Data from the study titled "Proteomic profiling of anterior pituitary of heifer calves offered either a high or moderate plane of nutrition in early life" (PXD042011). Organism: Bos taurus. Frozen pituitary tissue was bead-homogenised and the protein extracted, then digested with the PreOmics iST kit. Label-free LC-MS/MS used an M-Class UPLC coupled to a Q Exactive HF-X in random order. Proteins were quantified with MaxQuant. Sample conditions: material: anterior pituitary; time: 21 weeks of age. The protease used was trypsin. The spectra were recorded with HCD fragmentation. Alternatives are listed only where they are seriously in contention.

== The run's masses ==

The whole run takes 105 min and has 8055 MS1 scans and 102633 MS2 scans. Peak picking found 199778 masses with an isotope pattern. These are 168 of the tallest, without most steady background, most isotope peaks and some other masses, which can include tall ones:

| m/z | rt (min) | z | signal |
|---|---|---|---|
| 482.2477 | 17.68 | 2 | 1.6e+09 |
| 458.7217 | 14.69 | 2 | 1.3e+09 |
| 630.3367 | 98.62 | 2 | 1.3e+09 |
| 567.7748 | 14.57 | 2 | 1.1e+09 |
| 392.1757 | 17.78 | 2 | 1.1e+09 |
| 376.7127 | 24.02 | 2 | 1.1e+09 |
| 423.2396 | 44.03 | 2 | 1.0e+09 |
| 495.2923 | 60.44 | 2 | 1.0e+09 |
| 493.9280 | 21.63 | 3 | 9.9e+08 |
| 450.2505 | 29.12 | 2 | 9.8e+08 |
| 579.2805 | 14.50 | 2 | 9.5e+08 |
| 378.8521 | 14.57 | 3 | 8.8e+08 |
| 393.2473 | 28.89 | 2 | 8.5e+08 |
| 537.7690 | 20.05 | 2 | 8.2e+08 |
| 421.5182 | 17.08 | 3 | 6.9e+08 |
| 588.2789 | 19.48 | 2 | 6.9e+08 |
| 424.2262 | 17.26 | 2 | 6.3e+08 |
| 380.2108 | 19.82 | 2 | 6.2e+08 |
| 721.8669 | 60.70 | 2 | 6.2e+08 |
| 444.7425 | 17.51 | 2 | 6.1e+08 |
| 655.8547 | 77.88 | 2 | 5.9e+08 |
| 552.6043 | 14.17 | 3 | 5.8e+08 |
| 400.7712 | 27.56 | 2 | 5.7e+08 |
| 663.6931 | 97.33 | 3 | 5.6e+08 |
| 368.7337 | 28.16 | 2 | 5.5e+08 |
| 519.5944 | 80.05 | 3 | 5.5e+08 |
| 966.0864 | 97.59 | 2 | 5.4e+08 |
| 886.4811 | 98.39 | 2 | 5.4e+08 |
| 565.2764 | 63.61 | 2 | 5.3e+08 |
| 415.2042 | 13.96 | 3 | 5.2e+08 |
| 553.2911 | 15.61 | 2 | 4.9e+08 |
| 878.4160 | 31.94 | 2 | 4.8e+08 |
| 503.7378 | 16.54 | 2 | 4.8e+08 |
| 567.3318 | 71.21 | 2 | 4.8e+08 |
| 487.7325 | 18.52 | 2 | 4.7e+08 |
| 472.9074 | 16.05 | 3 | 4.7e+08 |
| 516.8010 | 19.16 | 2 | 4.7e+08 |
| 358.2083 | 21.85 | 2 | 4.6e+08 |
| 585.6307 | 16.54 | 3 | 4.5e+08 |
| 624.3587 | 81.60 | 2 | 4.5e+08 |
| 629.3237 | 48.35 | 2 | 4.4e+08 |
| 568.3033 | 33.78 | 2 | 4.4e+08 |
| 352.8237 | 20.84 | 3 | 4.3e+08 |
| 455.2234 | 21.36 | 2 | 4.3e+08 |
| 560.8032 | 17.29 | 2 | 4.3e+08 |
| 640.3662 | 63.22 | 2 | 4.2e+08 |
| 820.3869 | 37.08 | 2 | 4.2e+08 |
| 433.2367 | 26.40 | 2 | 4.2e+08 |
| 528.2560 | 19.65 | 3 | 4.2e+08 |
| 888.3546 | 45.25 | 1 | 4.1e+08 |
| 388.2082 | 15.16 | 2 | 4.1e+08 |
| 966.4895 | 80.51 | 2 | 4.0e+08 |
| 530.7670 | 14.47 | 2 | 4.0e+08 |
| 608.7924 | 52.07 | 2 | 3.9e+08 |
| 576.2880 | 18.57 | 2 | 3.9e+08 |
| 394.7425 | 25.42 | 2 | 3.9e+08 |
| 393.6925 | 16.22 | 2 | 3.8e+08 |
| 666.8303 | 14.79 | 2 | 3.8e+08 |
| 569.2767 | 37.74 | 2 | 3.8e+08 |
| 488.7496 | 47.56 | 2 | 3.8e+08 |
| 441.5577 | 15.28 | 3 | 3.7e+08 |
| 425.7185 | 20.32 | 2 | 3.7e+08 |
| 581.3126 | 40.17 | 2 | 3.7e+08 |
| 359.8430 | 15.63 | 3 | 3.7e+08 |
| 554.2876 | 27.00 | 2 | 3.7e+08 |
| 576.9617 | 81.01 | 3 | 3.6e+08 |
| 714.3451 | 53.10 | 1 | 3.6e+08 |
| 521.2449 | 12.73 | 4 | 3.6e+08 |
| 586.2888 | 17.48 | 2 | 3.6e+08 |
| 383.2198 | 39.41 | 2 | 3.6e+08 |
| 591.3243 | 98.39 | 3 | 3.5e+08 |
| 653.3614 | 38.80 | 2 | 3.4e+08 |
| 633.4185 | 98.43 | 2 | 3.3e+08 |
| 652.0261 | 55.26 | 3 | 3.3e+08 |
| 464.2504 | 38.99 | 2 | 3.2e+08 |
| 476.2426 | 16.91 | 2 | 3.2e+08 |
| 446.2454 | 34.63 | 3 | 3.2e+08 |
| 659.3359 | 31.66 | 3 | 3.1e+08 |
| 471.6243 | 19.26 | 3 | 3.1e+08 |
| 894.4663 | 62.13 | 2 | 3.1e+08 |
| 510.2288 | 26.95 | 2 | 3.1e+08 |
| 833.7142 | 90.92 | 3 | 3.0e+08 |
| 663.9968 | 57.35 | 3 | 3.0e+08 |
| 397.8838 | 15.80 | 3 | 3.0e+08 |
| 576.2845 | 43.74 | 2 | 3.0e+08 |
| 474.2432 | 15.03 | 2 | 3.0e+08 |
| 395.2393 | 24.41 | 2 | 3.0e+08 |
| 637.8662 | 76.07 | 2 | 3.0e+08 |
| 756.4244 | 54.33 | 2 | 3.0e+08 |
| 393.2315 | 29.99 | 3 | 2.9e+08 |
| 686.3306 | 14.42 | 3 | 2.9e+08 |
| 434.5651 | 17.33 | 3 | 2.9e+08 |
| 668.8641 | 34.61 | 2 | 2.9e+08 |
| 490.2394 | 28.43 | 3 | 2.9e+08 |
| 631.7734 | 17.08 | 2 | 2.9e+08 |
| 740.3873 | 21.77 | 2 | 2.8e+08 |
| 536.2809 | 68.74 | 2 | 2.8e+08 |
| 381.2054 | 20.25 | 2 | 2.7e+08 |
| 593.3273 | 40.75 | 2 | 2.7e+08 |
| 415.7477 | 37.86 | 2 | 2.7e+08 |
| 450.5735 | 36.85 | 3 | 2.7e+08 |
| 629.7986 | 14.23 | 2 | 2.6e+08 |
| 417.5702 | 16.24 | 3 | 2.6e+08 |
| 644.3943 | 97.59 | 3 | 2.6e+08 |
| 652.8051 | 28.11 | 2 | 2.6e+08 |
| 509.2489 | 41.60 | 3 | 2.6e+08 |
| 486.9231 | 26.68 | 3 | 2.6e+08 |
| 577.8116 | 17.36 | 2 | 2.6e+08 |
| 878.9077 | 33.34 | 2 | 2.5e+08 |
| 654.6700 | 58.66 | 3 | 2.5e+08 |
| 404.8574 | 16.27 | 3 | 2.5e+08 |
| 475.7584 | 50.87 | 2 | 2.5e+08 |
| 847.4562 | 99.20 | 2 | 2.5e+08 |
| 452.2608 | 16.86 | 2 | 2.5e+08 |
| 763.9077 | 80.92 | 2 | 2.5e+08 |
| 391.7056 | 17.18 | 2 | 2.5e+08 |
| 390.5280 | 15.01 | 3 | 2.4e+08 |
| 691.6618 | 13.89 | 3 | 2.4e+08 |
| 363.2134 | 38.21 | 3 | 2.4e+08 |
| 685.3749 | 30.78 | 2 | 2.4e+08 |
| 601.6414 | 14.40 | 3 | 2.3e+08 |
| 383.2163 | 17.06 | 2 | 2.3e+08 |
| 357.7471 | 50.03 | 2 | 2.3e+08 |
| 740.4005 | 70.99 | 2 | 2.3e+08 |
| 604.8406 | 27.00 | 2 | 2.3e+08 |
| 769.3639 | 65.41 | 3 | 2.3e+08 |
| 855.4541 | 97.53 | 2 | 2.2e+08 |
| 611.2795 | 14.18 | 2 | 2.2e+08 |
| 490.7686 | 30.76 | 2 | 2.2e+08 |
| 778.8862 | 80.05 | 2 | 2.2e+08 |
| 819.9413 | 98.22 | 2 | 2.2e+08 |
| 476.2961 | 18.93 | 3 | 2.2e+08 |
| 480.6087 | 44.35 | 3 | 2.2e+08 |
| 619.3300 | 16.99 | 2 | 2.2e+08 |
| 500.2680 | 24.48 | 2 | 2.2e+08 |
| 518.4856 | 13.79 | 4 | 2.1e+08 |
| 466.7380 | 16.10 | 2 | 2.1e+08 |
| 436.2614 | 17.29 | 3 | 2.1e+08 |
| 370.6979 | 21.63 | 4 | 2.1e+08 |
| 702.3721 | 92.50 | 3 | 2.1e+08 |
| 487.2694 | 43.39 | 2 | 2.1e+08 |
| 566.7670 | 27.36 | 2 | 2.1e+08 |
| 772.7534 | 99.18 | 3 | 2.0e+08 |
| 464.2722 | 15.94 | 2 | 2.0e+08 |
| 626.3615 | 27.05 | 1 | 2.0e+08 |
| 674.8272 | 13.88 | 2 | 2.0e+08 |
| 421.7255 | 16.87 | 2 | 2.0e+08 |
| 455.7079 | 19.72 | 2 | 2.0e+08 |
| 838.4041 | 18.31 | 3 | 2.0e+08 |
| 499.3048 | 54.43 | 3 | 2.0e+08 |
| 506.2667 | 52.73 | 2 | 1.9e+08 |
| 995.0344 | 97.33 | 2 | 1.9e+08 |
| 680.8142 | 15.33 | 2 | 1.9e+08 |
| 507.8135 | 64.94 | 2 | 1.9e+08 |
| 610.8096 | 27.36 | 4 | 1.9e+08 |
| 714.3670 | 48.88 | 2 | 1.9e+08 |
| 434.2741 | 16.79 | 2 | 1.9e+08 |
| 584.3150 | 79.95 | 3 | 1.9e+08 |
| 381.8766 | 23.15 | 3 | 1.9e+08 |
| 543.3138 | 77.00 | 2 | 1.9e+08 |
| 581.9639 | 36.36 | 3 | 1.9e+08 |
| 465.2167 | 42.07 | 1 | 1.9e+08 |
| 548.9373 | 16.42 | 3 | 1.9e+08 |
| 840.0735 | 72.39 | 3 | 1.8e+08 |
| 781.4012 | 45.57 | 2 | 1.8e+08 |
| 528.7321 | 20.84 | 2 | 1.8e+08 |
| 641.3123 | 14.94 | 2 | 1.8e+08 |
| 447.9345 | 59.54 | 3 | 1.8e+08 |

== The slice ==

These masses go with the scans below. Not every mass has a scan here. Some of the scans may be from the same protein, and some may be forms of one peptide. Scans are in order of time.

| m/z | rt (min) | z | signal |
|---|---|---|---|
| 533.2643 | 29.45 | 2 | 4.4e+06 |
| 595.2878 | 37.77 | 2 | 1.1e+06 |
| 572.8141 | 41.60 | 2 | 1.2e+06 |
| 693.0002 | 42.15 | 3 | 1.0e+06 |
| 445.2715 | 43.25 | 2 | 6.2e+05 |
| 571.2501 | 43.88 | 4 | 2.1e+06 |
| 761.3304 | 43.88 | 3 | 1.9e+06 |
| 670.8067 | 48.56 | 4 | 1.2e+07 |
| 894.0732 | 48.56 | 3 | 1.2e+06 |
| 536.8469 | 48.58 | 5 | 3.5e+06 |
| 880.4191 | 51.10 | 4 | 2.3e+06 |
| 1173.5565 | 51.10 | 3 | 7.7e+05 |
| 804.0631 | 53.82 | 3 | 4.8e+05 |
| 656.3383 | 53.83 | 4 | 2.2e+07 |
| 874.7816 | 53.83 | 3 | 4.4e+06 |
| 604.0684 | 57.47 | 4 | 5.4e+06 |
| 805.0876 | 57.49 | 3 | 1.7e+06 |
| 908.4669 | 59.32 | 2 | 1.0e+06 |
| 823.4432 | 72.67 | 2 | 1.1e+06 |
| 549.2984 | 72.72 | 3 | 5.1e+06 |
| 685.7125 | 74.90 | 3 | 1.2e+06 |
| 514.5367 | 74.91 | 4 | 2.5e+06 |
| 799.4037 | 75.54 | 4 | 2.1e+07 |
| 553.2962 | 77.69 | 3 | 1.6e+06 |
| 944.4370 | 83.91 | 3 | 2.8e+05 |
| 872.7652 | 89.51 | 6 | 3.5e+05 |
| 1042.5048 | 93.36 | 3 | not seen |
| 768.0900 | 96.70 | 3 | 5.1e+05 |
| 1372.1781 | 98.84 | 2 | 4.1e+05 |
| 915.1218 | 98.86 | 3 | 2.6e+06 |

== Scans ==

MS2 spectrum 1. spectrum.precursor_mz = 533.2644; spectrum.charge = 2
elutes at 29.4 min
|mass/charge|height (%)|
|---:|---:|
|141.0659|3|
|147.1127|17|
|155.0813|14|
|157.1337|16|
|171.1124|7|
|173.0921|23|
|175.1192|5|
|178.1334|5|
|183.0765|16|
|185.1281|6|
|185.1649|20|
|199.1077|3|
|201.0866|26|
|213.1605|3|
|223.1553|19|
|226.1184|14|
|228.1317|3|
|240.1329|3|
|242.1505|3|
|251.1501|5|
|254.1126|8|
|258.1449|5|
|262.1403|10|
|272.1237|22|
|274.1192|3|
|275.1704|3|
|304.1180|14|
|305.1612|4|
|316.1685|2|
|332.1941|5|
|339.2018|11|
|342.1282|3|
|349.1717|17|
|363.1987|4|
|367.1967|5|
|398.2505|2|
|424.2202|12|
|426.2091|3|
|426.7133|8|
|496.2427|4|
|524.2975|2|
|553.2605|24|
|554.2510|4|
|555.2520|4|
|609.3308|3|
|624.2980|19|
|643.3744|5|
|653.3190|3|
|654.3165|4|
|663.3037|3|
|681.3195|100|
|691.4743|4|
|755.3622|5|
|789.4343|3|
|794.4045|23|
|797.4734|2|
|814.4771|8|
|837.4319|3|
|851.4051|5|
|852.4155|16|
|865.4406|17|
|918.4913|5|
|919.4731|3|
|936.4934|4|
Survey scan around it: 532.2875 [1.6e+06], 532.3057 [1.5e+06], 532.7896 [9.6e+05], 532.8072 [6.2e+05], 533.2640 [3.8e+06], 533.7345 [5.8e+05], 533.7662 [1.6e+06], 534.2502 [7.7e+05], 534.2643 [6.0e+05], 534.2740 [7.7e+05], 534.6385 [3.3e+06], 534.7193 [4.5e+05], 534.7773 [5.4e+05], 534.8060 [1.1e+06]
Putative peptide: EAALGAGFSDK
Match probability: 99%
Alternatives: none in contention
Assigned peaks: y1+ +K = 147.1127, y2+ +D = 262.1403, y3+ +S = 349.1717, y4+ +F = 496.2427, y5+ +G = 553.2605, y6+ +A = 624.2980, y7+ +G = 681.3195, y8+ +L = 794.4045, y9+ +A = 865.4406, b2+ +EA = 201.0866, b3+ +A = 272.1237, y7-H2O+ = 663.3037, b2-H2O+ = 183.0765, b3-H2O+ = 254.1126, b4-H2O+ = 367.1967, b5-H2O+ = 424.2202, a2+ = 173.0921, AL-CO internal = 157.1337, LG internal = 171.1124, AL internal = 185.1281, ALG internal = 242.1505

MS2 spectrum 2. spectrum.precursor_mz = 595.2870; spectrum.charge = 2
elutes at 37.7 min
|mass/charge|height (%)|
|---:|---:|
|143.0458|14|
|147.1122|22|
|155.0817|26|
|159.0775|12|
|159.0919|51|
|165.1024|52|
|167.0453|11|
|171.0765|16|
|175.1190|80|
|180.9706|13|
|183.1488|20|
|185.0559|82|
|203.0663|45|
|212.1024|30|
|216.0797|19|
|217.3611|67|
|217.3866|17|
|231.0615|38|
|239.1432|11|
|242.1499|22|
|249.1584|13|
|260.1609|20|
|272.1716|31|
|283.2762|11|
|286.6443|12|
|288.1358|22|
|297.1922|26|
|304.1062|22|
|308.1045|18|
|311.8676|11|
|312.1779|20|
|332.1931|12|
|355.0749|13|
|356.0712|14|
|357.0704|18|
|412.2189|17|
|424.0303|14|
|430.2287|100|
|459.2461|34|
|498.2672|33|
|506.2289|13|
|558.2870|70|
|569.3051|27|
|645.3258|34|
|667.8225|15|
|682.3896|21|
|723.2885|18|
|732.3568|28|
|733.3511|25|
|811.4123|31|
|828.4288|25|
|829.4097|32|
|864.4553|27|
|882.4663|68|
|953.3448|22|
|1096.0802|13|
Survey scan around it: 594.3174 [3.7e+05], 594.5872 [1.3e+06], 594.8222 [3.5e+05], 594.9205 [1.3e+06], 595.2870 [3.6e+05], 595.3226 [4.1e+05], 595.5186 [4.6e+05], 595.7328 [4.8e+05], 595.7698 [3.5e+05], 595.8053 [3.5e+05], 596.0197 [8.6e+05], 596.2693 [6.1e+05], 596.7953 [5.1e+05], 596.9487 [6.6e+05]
Putative peptide: FC(+57.02)AELAPEPR
Match probability: 99%
Alternatives: none in contention
Assigned peaks: y1+ +R = 175.1190, y2+ +P = 272.1716, y4+ +PE = 498.2672, y5+ +A = 569.3051, y6+ +L = 682.3896, y8+ +AE = 882.4663, b2+ +FC(+57.02) = 308.1045, y8-H2O+ = 864.4553
Further peaks fit a co-eluting peptide: DDGC(+57.02)YRGEPSWFHR (3+, m/z 594.59): b2+ = 231.0615, y2+ = 312.1779, y3+ = 459.2461, y4+ = 645.3258, y5+ = 732.3568, y6+ = 829.4097, b8+ = 953.3448

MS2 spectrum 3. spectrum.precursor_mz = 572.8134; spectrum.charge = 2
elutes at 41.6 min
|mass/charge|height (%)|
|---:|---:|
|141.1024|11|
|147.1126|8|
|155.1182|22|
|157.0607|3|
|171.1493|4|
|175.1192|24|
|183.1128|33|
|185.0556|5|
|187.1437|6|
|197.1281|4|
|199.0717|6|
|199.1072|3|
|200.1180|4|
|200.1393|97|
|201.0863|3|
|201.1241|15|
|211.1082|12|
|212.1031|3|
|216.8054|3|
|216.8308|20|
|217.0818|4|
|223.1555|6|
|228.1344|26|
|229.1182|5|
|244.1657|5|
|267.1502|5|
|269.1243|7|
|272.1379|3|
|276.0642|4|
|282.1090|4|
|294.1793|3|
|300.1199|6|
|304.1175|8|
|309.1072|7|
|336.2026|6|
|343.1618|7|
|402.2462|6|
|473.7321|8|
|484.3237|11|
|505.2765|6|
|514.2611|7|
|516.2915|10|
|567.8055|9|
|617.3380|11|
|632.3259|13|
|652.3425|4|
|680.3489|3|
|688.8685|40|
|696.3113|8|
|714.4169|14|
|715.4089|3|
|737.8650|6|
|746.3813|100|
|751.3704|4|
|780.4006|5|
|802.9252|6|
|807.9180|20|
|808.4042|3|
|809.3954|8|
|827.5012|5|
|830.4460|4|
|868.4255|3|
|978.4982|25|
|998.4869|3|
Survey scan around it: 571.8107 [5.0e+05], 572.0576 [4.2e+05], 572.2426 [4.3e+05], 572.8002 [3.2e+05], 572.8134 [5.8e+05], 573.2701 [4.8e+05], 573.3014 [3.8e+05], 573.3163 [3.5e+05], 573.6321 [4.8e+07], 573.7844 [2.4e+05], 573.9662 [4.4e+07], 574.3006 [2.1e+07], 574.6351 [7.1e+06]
Putative peptide: DTTLTEPVIR
Match probability: 80%
Alternatives: none of these, probability 20%
Assigned peaks: y1+ +R = 175.1192, y4+ +PVI = 484.3237, y6+ +TE = 714.4169, y7+ +L = 827.5012, b2+ +DT = 217.0818, b2-H2O+ = 199.0717, b3-H2O+ = 300.1199
Further peaks fit a co-eluting peptide: NLDIERPTYTNLNR (3+, m/z 573.63): b2+ = 228.1344, b3+ = 343.1618, y3+ = 402.2462, y4+ = 516.2915, y5+ = 617.3380, y6+ = 780.4006, y8+ = 978.4982

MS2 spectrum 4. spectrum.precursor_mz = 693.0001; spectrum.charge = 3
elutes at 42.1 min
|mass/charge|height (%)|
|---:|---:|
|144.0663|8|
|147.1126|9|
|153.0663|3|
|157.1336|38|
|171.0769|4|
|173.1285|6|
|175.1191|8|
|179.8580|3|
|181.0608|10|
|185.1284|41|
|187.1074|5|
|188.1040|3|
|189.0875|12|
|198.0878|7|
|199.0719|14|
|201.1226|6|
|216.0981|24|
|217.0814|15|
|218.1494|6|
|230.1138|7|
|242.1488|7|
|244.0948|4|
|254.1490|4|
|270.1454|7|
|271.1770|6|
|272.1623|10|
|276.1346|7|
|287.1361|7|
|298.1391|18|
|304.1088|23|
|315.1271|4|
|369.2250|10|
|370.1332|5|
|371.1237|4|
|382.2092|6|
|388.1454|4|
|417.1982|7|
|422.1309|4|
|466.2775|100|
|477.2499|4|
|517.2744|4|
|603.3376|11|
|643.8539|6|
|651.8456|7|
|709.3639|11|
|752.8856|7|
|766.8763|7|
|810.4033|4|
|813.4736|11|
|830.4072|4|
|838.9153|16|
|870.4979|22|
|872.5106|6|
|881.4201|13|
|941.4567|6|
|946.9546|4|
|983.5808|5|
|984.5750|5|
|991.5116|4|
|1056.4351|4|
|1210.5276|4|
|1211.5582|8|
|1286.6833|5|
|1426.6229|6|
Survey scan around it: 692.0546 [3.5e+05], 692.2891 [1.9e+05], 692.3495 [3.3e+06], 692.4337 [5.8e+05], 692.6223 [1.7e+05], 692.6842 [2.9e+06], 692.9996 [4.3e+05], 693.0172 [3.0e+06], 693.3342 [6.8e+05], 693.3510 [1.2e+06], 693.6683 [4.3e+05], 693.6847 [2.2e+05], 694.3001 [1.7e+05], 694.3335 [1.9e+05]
Putative peptide: DTVTQDN(+0.98)GIRPSSLDQMAK
Match probability: 98%
Alternatives: none in contention
Assigned peaks: y1+ +K = 147.1126, y2+ +A = 218.1494, y4+ +QM = 477.2499, y12++ = 651.8456, y13++ +N(+0.98) = 709.3639, y14++ +D = 766.8763, y16++ +TQ = 881.4201, b2+ +DT = 217.0814, b4+ +VT = 417.1982, y2-NH3+ = 201.1226, b2-H2O+ = 199.0719, b3-H2O+ = 298.1391, a2+ = 189.0875

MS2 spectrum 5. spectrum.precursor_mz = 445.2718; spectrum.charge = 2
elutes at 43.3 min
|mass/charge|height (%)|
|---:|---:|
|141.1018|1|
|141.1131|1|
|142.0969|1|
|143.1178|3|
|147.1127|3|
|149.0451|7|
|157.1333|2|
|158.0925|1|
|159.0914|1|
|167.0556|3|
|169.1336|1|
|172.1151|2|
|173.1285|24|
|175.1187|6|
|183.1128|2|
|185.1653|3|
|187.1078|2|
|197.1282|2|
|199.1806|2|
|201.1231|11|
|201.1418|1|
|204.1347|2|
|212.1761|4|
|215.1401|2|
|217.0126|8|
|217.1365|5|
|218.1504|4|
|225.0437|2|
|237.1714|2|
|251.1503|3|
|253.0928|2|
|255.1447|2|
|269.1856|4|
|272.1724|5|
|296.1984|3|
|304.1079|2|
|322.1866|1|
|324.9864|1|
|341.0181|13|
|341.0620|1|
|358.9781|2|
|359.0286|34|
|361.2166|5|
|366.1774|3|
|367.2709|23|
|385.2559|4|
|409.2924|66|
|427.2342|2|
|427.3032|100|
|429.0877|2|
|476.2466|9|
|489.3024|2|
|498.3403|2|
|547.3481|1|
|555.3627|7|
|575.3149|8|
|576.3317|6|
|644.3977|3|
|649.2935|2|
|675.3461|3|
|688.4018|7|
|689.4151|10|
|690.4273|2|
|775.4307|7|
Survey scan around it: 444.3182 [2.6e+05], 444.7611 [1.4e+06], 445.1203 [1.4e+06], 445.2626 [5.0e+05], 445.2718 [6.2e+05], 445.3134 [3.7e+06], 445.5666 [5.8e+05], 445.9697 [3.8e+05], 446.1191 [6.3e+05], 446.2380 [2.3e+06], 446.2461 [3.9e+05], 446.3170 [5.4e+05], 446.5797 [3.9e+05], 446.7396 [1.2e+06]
Putative peptide: SLLSASLAK
Match probability: 90%
Alternatives: none in contention
Assigned peaks: y1+ +K = 147.1127, y2+ +A = 218.1504, y5+ +ASL = 489.3024, y6+ +S = 576.3317, y7+ +L = 689.4151, b2+ +SL = 201.1231, b2-H2O+ = 183.1128, b3-H2O+ = 296.1984, a2+ = 173.1285
Further peaks fit a co-eluting peptide: LHDPEGMGIIPR (3+, m/z 445.57): y1+ = 175.1187, b2+ = 251.1503, y2+ = 272.1724, b3+ = 366.1774, y3+ = 385.2559, y4+ = 498.3403, y5+ = 555.3627, b6+ = 649.2935

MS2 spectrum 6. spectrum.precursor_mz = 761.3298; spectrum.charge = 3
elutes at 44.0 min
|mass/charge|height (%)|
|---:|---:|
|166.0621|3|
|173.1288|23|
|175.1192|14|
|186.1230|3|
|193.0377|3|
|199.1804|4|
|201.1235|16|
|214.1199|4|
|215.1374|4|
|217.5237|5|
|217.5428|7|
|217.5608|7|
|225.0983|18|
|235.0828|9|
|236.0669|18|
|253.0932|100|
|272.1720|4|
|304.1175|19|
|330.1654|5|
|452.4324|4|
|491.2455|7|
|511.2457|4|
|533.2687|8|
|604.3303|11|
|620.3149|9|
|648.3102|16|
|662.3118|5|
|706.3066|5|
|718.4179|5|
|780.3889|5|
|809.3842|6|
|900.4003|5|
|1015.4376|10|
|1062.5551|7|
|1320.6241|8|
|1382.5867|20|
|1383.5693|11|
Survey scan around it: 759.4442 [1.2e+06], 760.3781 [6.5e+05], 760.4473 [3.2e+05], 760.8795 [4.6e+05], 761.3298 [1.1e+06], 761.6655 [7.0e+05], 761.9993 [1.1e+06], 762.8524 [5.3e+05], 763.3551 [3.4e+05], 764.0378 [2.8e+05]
Putative peptide: DHPDLQGHPTDEMFESVGDR
Match probability: 90%
Alternatives: none in contention
Assigned peaks: y1+ +R = 175.1192, y5+ = 533.2687, y6+ +E = 662.3118, y7+ +F = 809.3842, y12+ = 1382.5867, y18++ = 1015.4376, b2+ +DH = 253.0932, b6+ = 706.3066, b8+ +GH = 900.4003, b2-H2O+ = 235.0828, a2+ = 225.0983, PDLQGH internal = 648.3102

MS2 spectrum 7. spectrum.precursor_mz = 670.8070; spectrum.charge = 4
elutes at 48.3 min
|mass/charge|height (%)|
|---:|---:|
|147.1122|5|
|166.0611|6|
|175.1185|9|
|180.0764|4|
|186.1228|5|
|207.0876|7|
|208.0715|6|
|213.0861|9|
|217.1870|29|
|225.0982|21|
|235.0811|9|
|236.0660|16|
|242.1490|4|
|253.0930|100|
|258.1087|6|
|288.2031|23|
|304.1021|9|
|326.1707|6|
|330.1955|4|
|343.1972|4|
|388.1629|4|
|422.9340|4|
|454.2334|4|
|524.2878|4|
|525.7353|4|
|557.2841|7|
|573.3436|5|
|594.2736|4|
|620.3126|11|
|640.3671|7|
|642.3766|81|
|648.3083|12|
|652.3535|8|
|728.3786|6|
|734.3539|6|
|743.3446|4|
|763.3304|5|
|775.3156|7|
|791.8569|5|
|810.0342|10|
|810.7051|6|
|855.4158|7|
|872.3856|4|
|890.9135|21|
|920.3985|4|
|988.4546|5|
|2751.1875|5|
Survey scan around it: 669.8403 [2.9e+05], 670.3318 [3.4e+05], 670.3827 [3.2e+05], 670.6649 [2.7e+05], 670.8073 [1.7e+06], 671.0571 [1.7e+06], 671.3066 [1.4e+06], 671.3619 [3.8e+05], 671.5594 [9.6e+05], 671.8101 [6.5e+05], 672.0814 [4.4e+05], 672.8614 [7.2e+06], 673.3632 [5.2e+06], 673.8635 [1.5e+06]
Putative peptide: DHPDLQGHPTDEMFESVGDRELR
Match probability: 90%
Alternatives: none in contention
Assigned peaks: y1+ +R = 175.1185, y2+ +L = 288.2031, y4+ +RE = 573.3436, y12++ = 734.3539, y13++ +D = 791.8569, y15++ +PT = 890.9135, y15+++ = 594.2736, y21+++ = 810.0342, b2+ +DH = 253.0930, b7+ = 763.3304, y6-NH3+ = 728.3786, b2-H2O+ = 235.0811, a2+ = 225.0982, PD internal = 213.0861, LQ internal = 242.1490, PDL internal = 326.1707, PDLQGH internal = 648.3083

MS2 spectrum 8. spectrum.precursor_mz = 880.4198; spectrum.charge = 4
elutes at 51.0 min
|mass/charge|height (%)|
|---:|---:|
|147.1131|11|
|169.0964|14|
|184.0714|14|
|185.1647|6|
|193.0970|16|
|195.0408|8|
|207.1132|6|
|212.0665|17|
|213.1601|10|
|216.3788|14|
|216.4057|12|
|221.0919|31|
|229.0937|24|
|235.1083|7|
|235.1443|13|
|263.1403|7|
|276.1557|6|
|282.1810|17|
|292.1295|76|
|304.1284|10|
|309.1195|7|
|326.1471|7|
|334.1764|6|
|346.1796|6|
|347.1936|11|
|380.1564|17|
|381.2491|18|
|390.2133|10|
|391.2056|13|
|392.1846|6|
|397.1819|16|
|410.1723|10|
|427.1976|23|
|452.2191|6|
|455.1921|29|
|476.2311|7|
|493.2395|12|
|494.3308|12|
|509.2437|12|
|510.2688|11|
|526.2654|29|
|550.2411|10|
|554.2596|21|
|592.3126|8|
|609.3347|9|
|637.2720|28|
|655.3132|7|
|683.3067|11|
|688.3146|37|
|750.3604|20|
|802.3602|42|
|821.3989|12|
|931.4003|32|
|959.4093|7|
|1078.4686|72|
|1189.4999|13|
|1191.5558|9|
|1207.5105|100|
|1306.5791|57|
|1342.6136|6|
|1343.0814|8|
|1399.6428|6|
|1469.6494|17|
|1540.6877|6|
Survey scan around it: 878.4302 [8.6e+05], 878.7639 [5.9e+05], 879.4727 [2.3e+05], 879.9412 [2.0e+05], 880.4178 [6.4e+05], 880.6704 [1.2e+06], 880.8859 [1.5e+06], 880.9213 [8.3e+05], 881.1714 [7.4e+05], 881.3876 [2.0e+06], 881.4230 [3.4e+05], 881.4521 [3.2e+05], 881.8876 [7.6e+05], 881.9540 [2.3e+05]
Putative peptide: NNPAIVIIGNNGQIHYDHQNDGANQALSSC(+57.02)QR
Match probability: 90%
Alternatives: none in contention
Assigned peaks: y4+ = 550.2411, y5+ +S = 637.2720, y6+ +L = 750.3604, y7+ +A = 821.3989, y11+ = 1191.5558, y12+ +D = 1306.5791, b2+ +NN = 229.0937, b3+ +P = 326.1471, b4+ +A = 397.1819, b5+ +I = 510.2688, b6+ +V = 609.3347, b2-NH3+ = 212.0665, b3-NH3+ = 309.1195, b4-NH3+ = 380.1564, b5-NH3+ = 493.2395, b6-NH3+ = 592.3126, PAI internal = 282.1810, PAIV internal = 381.2491, PAIVI internal = 494.3308

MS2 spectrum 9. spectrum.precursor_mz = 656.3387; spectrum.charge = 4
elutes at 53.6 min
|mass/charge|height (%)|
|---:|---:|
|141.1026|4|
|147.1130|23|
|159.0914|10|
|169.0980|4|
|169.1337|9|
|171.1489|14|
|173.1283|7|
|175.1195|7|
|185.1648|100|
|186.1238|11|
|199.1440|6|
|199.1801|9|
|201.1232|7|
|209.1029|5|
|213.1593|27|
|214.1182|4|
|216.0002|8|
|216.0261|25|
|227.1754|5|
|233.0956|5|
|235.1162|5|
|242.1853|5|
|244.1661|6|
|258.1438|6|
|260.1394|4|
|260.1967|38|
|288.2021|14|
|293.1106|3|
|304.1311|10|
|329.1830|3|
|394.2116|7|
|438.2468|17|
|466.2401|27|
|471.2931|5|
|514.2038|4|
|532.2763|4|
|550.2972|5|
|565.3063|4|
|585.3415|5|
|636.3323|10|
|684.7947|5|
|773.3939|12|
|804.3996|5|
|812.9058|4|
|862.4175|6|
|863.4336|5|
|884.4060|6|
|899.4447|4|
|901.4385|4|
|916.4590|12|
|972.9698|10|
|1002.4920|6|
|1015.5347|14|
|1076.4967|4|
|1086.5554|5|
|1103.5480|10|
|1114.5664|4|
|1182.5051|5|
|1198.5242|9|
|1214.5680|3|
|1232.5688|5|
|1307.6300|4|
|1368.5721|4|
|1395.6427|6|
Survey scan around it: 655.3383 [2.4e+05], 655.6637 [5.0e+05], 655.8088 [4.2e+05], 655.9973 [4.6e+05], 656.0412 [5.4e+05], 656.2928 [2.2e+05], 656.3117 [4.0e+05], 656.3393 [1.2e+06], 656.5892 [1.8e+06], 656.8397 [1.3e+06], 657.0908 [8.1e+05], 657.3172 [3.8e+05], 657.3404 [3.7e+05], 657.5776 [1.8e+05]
Putative peptide: LVSGIAHPGPAAGVYETTQHFNDIK
Match probability: 90%
Alternatives: none in contention
Assigned peaks: y1+ +K = 147.1130, y2+ +I = 260.1967, y5+ +FND = 636.3323, y6+ +H = 773.3939, y7+ +Q = 901.4385, y8+ +T = 1002.4920, y9+ +T = 1103.5480, y10+ +E = 1232.5688, y11+ +Y = 1395.6427, y18++ = 972.9698, b2+ +LV = 213.1593, y2-H2O+ = 242.1853, y10-H2O+ = 1214.5680, b19-H2O++ = 916.4590, a2+ = 185.1648, PA-CO internal = 141.1026, PA internal = 169.0980, AH internal = 209.1029, HP internal = 235.1162, SGI internal = 258.1438, YE internal = 293.1106, SGIA internal = 329.1830, HFND internal = 514.2038

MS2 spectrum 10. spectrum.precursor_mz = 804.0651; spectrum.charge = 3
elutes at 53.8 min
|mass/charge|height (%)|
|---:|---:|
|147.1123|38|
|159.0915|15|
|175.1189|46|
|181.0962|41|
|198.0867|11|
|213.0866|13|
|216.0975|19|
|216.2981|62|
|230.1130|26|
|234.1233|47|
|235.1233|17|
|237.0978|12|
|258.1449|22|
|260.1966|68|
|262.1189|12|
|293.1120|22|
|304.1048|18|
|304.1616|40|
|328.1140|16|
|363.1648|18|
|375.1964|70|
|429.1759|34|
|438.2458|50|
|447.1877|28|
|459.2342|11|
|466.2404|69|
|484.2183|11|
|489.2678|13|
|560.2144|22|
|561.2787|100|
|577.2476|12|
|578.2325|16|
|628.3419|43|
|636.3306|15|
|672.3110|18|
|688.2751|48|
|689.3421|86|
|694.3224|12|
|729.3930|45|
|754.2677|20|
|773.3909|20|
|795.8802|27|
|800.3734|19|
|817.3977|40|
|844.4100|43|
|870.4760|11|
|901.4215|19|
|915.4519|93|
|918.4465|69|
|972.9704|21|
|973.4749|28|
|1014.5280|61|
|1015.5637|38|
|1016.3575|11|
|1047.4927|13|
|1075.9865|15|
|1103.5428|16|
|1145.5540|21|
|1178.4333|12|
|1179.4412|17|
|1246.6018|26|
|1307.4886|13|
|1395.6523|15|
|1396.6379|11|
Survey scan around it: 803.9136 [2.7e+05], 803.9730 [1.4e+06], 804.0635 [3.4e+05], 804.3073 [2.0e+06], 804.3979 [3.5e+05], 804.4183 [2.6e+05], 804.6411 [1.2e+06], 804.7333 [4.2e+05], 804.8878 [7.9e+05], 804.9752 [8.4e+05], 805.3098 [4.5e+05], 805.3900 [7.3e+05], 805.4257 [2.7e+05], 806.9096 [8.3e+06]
Against scan 9, the neutral mass is about 212.15 Da lighter. The two peak together, so the shorter may have broken off the longer in the ion source. Recurring here: scan 9's y1+, y2+, y5+, y6+, y9+, y11+ and y18++.
Putative peptide: SGIAHPGPAAGVYETTQHFNDIK
Match probability: 90%
Alternatives: none in contention
Assigned peaks: y1+ +K = 147.1123, y2+ +I = 260.1966, y4+ +ND = 489.2678, y5+ +F = 636.3306, y6+ +H = 773.3909, y9+ +TTQ = 1103.5428, y11+ +YE = 1395.6523, y18++ = 972.9704, b3+ +SGI = 258.1449, b5+ +AH = 466.2404, b21++ = 1075.9865, y17-H2O++ = 915.4519, a5+ = 438.2458, y18++ isotope = 973.4749

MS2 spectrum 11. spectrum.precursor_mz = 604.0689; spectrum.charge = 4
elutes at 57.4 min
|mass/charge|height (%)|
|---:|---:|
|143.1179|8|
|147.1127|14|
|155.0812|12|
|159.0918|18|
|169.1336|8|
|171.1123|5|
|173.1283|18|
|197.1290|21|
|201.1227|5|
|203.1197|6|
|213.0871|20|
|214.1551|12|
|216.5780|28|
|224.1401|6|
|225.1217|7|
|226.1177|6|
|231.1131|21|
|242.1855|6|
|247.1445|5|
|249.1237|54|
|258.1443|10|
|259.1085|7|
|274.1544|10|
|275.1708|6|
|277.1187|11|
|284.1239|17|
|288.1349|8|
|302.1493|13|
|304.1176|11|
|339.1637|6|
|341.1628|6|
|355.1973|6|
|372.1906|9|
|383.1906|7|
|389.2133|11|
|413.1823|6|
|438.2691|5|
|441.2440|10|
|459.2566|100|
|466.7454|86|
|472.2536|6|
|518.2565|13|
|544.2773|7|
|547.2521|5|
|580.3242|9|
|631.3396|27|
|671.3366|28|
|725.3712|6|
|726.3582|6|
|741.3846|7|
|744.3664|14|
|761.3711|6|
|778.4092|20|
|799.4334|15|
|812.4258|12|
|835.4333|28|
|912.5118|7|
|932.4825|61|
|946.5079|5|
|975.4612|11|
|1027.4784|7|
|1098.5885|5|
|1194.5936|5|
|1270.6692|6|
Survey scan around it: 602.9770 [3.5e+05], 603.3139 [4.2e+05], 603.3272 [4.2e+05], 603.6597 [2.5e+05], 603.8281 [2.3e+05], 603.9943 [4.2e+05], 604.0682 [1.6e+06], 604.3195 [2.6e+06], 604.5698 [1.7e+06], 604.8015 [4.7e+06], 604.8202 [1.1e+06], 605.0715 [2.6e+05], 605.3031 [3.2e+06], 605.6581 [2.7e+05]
Putative peptide: QLNNKYPDAVATWLKPDPSQK
Match probability: 90%
Alternatives: none in contention
Assigned peaks: y1+ +K = 147.1127, y2+ +Q = 275.1708, y4+ +PS = 459.2566, y6+ +PD = 671.3366, y7+ +K = 799.4334, y8+ +L = 912.5118, y9+ +W = 1098.5885, y11+ +AT = 1270.6692, y14++ +DAV = 778.4092, y2-NH3+ = 258.1443, y4-H2O+ = 441.2440, b2-H2O+ = 224.1401, b2-NH3+ = 225.1217, b3-NH3+ = 339.1637, b5-H2O+ = 580.3242, b6-NH3+ = 744.3664, b6-H2O++ = 372.1906, b9-NH3+ = 1027.4784, a2+ = 214.1551, PDA internal = 284.1239, PDAV internal = 383.1906, ATWL internal = 472.2536, W immonium = 159.0918
Further peaks fit a co-eluting peptide: EFPGFLENQK (2+, m/z 604.80): b2+ = 277.1187, y3+ = 389.2133, y4+ = 518.2565, y5+ = 631.3396, y7+ = 835.4333, y8+ = 932.4825

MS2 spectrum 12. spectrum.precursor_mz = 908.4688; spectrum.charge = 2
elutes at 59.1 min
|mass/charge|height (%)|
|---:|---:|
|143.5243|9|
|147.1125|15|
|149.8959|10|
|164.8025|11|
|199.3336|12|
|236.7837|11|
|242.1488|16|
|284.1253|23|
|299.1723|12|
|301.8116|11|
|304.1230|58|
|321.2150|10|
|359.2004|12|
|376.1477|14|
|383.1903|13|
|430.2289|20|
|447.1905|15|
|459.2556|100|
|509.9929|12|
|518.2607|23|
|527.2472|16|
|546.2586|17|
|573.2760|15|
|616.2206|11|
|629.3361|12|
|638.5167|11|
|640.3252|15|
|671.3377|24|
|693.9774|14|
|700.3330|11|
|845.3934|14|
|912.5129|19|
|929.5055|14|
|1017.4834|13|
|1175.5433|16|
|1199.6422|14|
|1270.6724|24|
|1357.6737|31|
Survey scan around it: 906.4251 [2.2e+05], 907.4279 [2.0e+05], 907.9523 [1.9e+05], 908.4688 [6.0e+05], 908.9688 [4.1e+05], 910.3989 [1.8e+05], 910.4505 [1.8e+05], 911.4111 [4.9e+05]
Compared with scan 11, the neutral mass is about 597.32 Da lighter. The peaks in common include scan 11's y1+, y4+, y6+, y8+ and y11+.
Putative peptide: YPDAVATWLKPDPSQK
Match probability: 99%
Alternatives: none in contention
Assigned peaks: y1+ +K = 147.1125, y4+ +PSQ = 459.2556, y6+ +PD = 671.3377, y8+ +LK = 912.5129, y10+ +TW = 1199.6422, y11+ +A = 1270.6724, b3+ +YPD = 376.1477, b4+ +A = 447.1905, b5+ +V = 546.2586, b12+ = 1357.6737, b7-H2O+ = 700.3330, a5+ = 518.2607, AVA internal = 242.1488, PDA internal = 284.1253, PDAV internal = 383.1903

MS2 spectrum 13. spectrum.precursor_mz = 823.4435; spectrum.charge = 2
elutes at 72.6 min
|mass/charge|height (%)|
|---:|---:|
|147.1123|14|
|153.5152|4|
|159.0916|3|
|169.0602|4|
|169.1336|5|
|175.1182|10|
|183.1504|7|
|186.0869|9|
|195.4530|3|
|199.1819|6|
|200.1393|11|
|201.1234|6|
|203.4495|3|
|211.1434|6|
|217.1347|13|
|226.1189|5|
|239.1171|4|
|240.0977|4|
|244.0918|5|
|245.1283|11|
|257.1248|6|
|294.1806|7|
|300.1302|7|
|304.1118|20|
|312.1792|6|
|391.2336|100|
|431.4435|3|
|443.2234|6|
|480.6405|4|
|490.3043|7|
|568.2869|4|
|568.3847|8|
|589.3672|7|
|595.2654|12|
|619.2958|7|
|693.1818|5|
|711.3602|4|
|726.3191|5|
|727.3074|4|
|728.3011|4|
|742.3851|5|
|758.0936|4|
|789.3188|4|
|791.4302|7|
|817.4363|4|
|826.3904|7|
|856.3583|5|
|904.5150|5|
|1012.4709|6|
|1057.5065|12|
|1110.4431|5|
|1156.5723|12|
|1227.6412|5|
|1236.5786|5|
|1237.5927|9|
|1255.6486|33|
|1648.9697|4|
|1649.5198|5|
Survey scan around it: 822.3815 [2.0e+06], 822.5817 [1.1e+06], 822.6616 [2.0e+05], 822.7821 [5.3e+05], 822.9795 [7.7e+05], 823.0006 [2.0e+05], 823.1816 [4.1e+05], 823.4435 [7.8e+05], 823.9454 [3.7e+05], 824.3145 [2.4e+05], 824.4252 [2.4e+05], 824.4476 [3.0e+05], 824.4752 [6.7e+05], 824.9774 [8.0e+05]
Putative peptide: KAQDEGLLSDVVPFK
Match probability: 99%
Alternatives: none in contention
Assigned peaks: y1+ +K = 147.1123, y2+ +F = 294.1806, y3+ +P = 391.2336, y4+ +V = 490.3043, y5+ +V = 589.3672, y7+ +SD = 791.4302, y8+ +L = 904.5150, b2+ +KA = 200.1393, b4+ +QD = 443.2234, b10+ = 1057.5065, b11+ +V = 1156.5723, b12+ +V = 1255.6486, LS internal = 201.1234, PF-CO internal = 217.1347, QD internal = 244.0918, PF internal = 245.1283

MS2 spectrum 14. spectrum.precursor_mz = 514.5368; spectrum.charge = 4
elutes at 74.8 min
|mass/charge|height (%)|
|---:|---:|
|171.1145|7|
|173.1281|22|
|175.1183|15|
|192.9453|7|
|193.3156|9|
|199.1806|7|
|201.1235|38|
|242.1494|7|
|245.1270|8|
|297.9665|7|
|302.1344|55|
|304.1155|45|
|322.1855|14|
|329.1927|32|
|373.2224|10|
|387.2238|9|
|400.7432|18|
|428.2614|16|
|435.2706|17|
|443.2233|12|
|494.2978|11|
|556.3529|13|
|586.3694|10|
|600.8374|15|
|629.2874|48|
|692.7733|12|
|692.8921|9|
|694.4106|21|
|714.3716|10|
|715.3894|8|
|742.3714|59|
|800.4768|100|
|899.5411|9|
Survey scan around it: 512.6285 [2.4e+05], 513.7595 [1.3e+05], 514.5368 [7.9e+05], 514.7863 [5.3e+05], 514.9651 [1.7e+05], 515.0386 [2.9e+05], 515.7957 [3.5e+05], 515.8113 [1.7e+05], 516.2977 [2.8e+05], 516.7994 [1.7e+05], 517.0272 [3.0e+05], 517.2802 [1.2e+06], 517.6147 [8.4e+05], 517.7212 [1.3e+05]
Relative to scan 13, this peptide measures about 409.25 Da heavier. Recurring here: scan 13's b4+. Shifted by that mass: that scan's y1+ to 556.3529 (y5+ here), y3+ to 800.4768 (y7+ here), y4+ to 899.5411 (y8+ here).
Putative peptide: KAQDEGLLSDVVPFKVPGR
Match probability: 99%
Alternatives: none in contention
Assigned peaks: y1+ +R = 175.1183, y3+ +PG = 329.1927, y4+ +V = 428.2614, y5+ +K = 556.3529, y7+ +PF = 800.4768, y7++ = 400.7432, y8+ +V = 899.5411, y11++ +SDV = 600.8374, b4+ = 443.2233, b6+ +EG = 629.2874, b7+ +L = 742.3714, a7+ = 714.3716, LS-CO internal = 173.1281, LS internal = 201.1235, PF internal = 245.1270, SDV internal = 302.1344, PFK internal = 373.2224

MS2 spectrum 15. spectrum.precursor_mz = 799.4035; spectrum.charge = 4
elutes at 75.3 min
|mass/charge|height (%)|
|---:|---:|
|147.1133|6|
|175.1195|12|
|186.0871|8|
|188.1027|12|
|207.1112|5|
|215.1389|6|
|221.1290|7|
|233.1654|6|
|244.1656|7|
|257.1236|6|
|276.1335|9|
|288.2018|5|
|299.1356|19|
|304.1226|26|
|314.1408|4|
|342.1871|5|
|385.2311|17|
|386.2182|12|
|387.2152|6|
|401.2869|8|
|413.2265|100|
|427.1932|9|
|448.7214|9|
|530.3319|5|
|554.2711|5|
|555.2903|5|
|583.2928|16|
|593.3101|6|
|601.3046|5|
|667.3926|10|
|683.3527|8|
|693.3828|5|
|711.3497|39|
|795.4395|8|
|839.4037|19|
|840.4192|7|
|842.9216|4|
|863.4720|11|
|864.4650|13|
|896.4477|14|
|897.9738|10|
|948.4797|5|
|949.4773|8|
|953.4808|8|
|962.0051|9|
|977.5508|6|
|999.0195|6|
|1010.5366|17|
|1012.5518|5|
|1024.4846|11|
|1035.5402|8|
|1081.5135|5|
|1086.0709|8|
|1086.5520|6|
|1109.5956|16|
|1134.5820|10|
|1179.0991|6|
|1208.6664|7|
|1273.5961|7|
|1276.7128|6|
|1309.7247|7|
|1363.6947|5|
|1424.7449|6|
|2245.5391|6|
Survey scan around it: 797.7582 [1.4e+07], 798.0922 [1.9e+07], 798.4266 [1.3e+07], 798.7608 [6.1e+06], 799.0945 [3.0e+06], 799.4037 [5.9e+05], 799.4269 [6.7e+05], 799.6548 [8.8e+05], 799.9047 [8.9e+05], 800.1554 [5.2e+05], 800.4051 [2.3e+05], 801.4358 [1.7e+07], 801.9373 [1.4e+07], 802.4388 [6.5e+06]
Putative peptide: RGAGAP(+15.99)GQQGQTFQQELDTVVNTQHEILR
Match probability: 75%
Alternatives: none of these, probability 25%
Assigned peaks: y1+ +R = 175.1195, y2+ +L = 288.2018, y3+ +I = 401.2869, y4+ +E = 530.3319, y5+ +H = 667.3926, y6+ +Q = 795.4395, y8+ +NT = 1010.5366, y9+ +V = 1109.5956, y10+ +V = 1208.6664, y11+ +T = 1309.7247, y12+ +D = 1424.7449, y15++ +QEL = 897.9738, y16++ +Q = 962.0051, y17++ +F = 1035.5402, y18++ +T = 1086.0709, b4+ = 342.1871, b5+ +A = 413.2265, b7+ +P(+15.99)G = 583.2928, b8+ +Q = 711.3497, b9+ +Q = 839.4037, b10+ +G = 896.4477, b10++ = 448.7214, b11+ +Q = 1024.4846, y16-NH3++ = 953.4808, b12-H2O++ = 554.2711, a5+ = 385.2311, GQ internal = 186.0871, QQ internal = 257.1236, FQ internal = 276.1335, P(+15.99)GQ internal = 299.1356, P(+15.99)GQQ internal = 427.1932

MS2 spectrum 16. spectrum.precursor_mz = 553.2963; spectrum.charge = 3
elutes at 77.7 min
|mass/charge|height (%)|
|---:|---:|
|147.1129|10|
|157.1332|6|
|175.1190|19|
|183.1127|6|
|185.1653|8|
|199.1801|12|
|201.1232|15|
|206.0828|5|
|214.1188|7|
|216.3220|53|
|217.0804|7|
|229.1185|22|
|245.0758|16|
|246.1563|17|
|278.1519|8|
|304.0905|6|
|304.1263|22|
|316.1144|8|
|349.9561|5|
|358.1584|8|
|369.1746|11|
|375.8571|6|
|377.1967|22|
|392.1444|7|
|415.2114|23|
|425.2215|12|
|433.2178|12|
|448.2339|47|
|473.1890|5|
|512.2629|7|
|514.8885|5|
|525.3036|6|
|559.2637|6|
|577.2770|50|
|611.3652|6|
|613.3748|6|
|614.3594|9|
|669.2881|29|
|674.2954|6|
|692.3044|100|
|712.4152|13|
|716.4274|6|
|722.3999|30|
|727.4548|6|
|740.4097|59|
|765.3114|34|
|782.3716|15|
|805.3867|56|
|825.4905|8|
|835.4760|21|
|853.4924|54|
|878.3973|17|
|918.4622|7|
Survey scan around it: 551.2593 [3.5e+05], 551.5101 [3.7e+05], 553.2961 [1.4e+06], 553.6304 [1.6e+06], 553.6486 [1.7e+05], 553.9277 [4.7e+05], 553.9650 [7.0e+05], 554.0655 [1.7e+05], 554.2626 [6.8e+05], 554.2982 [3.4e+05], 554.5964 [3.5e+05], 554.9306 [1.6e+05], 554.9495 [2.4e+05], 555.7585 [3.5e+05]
Putative peptide: EFRPPLILDEAMAR
Match probability: 99%
Alternatives: none in contention
Assigned peaks: y1+ +R = 175.1190, y2+ +A = 246.1563, y3+ +M = 377.1967, y4+ +A = 448.2339, y5+ +E = 577.2770, y6+ +D = 692.3044, y7+ +L = 805.3867, b3+ +EFR = 433.2178, b6+ +PPL = 740.4097, b7+ +I = 853.4924, y5-H2O+ = 559.2637, y6-H2O+ = 674.2954, b3-H2O+ = 415.2114, b4-H2O+ = 512.2629, b6-H2O+ = 722.3999, b7-H2O+ = 835.4760, a6+ = 712.4152, LD-CO internal = 201.1232, DE-CO internal = 217.0804, LD internal = 229.1185, DE internal = 245.0758, DEA internal = 316.1144, LDE internal = 358.1584

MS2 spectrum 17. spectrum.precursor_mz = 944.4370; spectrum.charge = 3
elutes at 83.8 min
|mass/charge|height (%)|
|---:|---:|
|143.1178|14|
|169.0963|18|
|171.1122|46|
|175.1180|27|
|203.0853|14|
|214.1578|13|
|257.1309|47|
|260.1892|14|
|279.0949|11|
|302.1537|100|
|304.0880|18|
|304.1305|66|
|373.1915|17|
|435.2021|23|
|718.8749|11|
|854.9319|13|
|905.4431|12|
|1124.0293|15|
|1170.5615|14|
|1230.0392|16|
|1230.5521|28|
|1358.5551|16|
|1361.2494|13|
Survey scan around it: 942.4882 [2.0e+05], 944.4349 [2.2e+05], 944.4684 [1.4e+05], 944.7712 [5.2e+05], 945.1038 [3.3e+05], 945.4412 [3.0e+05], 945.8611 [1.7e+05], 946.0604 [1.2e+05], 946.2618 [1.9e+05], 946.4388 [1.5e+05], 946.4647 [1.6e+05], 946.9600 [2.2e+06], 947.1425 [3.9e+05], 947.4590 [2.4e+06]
Putative peptide: VAMAPDGNGGLYSALEDHQILEDMER
Match probability: 90%
Alternatives: none in contention
Assigned peaks: y1+ +R = 175.1180, y3+ +ME = 435.2021, y7+ = 905.4431, y9+ +HQ = 1170.5615, y20++ = 1124.0293, b2+ +VA = 171.1122, b3+ +M = 302.1537, b4+ +A = 373.1915, a2+ = 143.1178, AP internal = 169.0963, AM internal = 203.0853

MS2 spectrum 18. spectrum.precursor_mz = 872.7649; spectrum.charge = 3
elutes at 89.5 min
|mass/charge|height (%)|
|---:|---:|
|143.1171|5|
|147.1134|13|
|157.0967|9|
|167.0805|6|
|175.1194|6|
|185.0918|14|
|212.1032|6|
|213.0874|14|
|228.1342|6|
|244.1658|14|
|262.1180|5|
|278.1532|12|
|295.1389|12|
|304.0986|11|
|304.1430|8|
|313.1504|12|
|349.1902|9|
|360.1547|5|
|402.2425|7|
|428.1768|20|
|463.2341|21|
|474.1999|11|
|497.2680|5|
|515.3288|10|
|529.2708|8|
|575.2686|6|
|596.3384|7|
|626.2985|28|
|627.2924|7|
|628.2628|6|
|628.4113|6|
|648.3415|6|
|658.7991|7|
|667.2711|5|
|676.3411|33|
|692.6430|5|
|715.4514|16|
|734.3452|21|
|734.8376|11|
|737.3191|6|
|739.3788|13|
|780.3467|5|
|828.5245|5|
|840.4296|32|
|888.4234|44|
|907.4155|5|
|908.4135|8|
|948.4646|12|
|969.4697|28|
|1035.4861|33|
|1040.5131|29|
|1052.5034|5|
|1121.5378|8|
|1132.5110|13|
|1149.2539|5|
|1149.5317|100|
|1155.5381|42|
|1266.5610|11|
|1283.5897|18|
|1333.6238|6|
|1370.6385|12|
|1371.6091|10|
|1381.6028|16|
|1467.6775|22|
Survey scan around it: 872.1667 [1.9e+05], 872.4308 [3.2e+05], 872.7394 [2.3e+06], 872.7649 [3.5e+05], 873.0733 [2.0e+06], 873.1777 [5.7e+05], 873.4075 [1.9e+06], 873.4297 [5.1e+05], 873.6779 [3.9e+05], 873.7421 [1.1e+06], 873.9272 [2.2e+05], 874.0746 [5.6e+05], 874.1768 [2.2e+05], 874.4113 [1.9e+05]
Putative peptide: SPAVAAVGPIEQLPDFNQIC(+57.02)SNMR as its M+2 isotope
Match probability: 90%
Alternatives: none in contention
Assigned peaks: y1+ +R = 175.1194, y5+ = 667.2711, y6+ +I = 780.3467, y7+ +Q = 908.4135, y11+ = 1381.6028, b2+ +SP = 185.0918, b6+ = 497.2680, b7+ +V = 596.3384, y20-H2O++ = 1121.5378, b2-H2O+ = 167.0805, a2+ = 157.0967, a3+ = 228.1342

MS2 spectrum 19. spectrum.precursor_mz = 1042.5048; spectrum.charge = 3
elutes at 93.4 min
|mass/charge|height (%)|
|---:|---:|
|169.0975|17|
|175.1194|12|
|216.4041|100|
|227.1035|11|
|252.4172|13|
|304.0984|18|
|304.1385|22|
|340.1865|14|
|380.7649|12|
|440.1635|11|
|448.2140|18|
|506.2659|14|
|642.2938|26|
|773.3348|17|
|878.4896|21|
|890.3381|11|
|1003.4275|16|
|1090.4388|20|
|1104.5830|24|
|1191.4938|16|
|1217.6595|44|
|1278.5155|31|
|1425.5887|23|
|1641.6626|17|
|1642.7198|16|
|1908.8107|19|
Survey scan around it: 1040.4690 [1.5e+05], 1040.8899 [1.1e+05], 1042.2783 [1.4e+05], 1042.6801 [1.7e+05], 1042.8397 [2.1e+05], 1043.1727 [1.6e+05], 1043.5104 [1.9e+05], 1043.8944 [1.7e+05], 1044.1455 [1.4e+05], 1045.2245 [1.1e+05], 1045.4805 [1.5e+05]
Putative peptide: FRLNFLSPELPAVSEFSTSETMGHSADR
Match probability: 90%
Alternatives: none in contention
Assigned peaks: y1+ +R = 175.1194, y4+ +SAD = 448.2140, y6+ +GH = 642.2938, y7+ +M = 773.3348, y9+ +ET = 1003.4275, y10+ +S = 1090.4388, y11+ +T = 1191.4938, y12+ +S = 1278.5155, y13+ +F = 1425.5887, y15+ +SE = 1641.6626, y18+ +PAV = 1908.8107, b7+ = 878.4896, b9+ +PE = 1104.5830, b10+ +L = 1217.6595, PA internal = 169.0975, PE internal = 227.1035, PEL internal = 340.1865

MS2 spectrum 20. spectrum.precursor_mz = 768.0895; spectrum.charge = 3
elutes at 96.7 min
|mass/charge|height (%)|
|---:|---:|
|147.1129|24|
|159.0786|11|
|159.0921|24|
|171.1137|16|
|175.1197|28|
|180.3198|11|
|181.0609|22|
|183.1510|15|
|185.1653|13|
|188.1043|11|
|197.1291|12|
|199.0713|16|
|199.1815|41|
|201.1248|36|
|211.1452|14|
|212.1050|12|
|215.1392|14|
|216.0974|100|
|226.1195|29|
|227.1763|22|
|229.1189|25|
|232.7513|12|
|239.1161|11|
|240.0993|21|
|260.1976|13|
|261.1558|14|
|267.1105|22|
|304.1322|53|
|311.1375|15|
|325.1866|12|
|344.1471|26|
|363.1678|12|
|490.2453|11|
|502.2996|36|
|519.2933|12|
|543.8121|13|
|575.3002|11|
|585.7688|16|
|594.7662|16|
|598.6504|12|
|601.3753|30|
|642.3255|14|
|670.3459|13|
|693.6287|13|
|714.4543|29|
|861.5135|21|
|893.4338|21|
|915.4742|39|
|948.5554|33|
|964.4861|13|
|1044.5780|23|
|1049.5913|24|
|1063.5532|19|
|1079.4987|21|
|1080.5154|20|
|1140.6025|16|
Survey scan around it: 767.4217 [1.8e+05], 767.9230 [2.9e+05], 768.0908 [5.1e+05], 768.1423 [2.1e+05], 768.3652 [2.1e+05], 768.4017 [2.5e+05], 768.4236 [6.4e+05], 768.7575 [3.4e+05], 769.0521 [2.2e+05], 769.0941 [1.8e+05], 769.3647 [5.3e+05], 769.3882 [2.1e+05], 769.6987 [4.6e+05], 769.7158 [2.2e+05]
Putative peptide: SQFEGRPLPQLTSFIVNQLK
Match probability: 99%
Alternatives: none in contention
Assigned peaks: y1+ +K = 147.1129, y2+ +L = 260.1976, y4+ +NQ = 502.2996, y5+ +V = 601.3753, y6+ +I = 714.4543, y7+ +F = 861.5135, y8+ +S = 948.5554, y9+ +T = 1049.5913, b2+ +SQ = 216.0974, b3+ +F = 363.1678, b8+ = 915.4742, b2-NH3+ = 199.0713, a2+ = 188.1043, FEGR internal = 490.2453

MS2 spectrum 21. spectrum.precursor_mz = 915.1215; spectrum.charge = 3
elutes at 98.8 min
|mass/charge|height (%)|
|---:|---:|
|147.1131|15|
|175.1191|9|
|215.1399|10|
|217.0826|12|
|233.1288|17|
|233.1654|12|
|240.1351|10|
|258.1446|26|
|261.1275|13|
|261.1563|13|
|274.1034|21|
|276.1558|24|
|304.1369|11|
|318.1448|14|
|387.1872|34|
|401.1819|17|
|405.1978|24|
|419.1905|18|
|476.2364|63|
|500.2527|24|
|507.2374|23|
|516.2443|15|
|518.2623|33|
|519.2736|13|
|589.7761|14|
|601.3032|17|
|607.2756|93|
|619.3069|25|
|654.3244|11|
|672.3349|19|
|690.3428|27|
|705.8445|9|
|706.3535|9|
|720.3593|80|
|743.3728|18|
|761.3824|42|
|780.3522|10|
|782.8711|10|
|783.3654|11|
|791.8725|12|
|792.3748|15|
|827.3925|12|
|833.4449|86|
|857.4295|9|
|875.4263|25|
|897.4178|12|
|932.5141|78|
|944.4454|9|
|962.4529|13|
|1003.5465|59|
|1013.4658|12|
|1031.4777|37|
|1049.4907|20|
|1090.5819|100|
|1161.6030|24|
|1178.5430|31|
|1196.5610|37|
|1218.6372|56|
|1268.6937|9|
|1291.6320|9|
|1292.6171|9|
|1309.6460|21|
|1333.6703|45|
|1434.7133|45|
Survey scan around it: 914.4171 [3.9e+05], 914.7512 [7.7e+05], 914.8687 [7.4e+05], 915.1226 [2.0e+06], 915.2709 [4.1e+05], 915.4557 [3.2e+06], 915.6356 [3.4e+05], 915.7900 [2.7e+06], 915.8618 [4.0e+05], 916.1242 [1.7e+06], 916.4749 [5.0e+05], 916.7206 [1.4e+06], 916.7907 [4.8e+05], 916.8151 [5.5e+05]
Putative peptide: PYGTVTAANSSFLTDGASAVLIMAEEK
Match probability: 99%
Alternatives: none in contention
Assigned peaks: y1+ +K = 147.1131, y2+ +E = 276.1558, y3+ +E = 405.1978, y4+ +A = 476.2364, y5+ +M = 607.2756, y5++ = 304.1369, y6+ +I = 720.3593, y7+ +L = 833.4449, y8+ +V = 932.5141, y9+ +A = 1003.5465, y10+ +S = 1090.5819, y11+ +A = 1161.6030, y12+ +G = 1218.6372, y13+ +D = 1333.6703, y14+ +T = 1434.7133, b2+ +PY = 261.1275, b3+ +G = 318.1448, b4+ +T = 419.1905, b5+ +V = 518.2623, b6+ +T = 619.3069, b7+ +A = 690.3428, b8+ +A = 761.3824, b9+ +N = 875.4263, b10+ +S = 962.4529, b11+ +S = 1049.4907, b12+ +F = 1196.5610, b13+ +L = 1309.6460, y2-H2O+ = 258.1446, y3-H2O+ = 387.1872, b4-H2O+ = 401.1819, b5-H2O+ = 500.2527, b6-H2O+ = 601.3032, b7-H2O+ = 672.3349, b8-H2O+ = 743.3728, b10-H2O+ = 944.4454, b11-H2O+ = 1031.4777, b12-H2O+ = 1178.5430, b13-H2O+ = 1291.6320, b13-NH3+ = 1292.6171, a2+ = 233.1288, LT internal = 215.1399, TD internal = 217.0826, TDG internal = 274.1034

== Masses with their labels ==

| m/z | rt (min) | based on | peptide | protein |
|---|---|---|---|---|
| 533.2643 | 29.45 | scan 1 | EAALGAGFSDK | HADHB |
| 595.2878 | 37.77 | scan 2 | FC(+57.02)AELAPEPR | UAP1L1 |
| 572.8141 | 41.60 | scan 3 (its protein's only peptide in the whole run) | DTTLTEPVIR (uncertain) | PPP2R5A, if the peptide is right (rests on one peptide) |
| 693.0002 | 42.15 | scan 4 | DTVTQDN(+0.98)GIRPSSLDQMAK | HADHB |
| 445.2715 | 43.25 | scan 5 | SLLSASLAK | PDZD8 |
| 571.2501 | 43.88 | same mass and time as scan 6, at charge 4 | DHPDLQGHPTDEMFESVGDR | LMAN1 |
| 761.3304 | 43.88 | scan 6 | DHPDLQGHPTDEMFESVGDR | LMAN1 |
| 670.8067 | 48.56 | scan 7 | DHPDLQGHPTDEMFESVGDRELR | LMAN1 |
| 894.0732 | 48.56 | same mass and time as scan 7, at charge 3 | DHPDLQGHPTDEMFESVGDRELR | LMAN1 |
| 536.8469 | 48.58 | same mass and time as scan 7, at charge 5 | DHPDLQGHPTDEMFESVGDRELR | LMAN1 |
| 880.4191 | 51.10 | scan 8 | NNPAIVIIGNNGQIHYDHQNDGANQALSSC(+57.02)QR | LMAN1 |
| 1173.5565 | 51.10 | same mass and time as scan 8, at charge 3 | NNPAIVIIGNNGQIHYDHQNDGANQALSSC(+57.02)QR | LMAN1 |
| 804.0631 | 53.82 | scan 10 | SGIAHPGPAAGVYETTQHFNDIK | LMAN1 |
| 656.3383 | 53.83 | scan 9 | LVSGIAHPGPAAGVYETTQHFNDIK | LMAN1 |
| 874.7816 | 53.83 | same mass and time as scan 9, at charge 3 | LVSGIAHPGPAAGVYETTQHFNDIK | LMAN1 |
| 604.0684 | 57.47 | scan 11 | QLNNKYPDAVATWLKPDPSQK | SPP1 (or a close relative) |
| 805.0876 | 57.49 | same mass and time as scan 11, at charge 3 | QLNNKYPDAVATWLKPDPSQK | SPP1 (or a close relative) |
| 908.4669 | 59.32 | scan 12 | YPDAVATWLKPDPSQK | SPP1 (or a close relative) |
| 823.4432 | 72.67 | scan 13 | KAQDEGLLSDVVPFK | HADHB |
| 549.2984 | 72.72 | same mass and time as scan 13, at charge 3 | KAQDEGLLSDVVPFK | HADHB |
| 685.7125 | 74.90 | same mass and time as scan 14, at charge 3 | KAQDEGLLSDVVPFKVPGR | HADHB |
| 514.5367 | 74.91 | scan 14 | KAQDEGLLSDVVPFKVPGR | HADHB |
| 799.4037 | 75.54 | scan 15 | RGAGAP(+15.99)GQQGQTFQQELDTVVNTQHEILR (uncertain) | LMAN1, if the peptide is right |
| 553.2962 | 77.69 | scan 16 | EFRPPLILDEAMAR | UAP1L1 |
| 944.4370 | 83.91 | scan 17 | VAMAPDGNGGLYSALEDHQILEDMER | UAP1L1 |
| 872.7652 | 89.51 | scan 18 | SPAVAAVGPIEQLPDFNQIC(+57.02)SNMR as its M+2 isotope | PMPCB |
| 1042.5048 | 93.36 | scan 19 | FRLNFLSPELPAVSEFSTSETMGHSADR | HADHB |
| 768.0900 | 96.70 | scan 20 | SQFEGRPLPQLTSFIVNQLK | PDZD8 |
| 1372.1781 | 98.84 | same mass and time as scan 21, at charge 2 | PYGTVTAANSSFLTDGASAVLIMAEEK | HADHB |
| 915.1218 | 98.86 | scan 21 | PYGTVTAANSSFLTDGASAVLIMAEEK | HADHB |

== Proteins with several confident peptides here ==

- Scans 1, 4, 13, 14, 19 and 21: 6 peptides of Trifunctional enzyme subunit beta, mitochondrial (HADHB, O46629). These scans cover residues 119-129, 203-230, 255-292 and 300-326 of its 475 residues.
- Scans 2, 16 and 17: 3 peptides of UDP-N-acetylhexosamine pyrophosphorylase-like protein 1 (UAP1L1, A0AAA9TI64). These scans cover residues 22-31, 219-244 and 512-525 of its 529 residues.
- Scans 5 and 20: 2 peptides of PDZ domain-containing protein 8 (PDZD8, E1BPC2). These scans cover residues 257-276 and 1071-1079 of its 1154 residues.
- Scans 6, 7, 8, 9 and 10: 5 peptides of Lectin, mannose binding 1 (LMAN1, F1ME46). These scans cover residues 219-250, 368-390 and 474-498 of its 568 residues. Scan 15 may belong here too.
- Scans 11 and 12: 2 peptides of Osteopontin (SPP1, P31096). These scans cover residues 31-51 of its 278 residues. Each could also come from a close relative.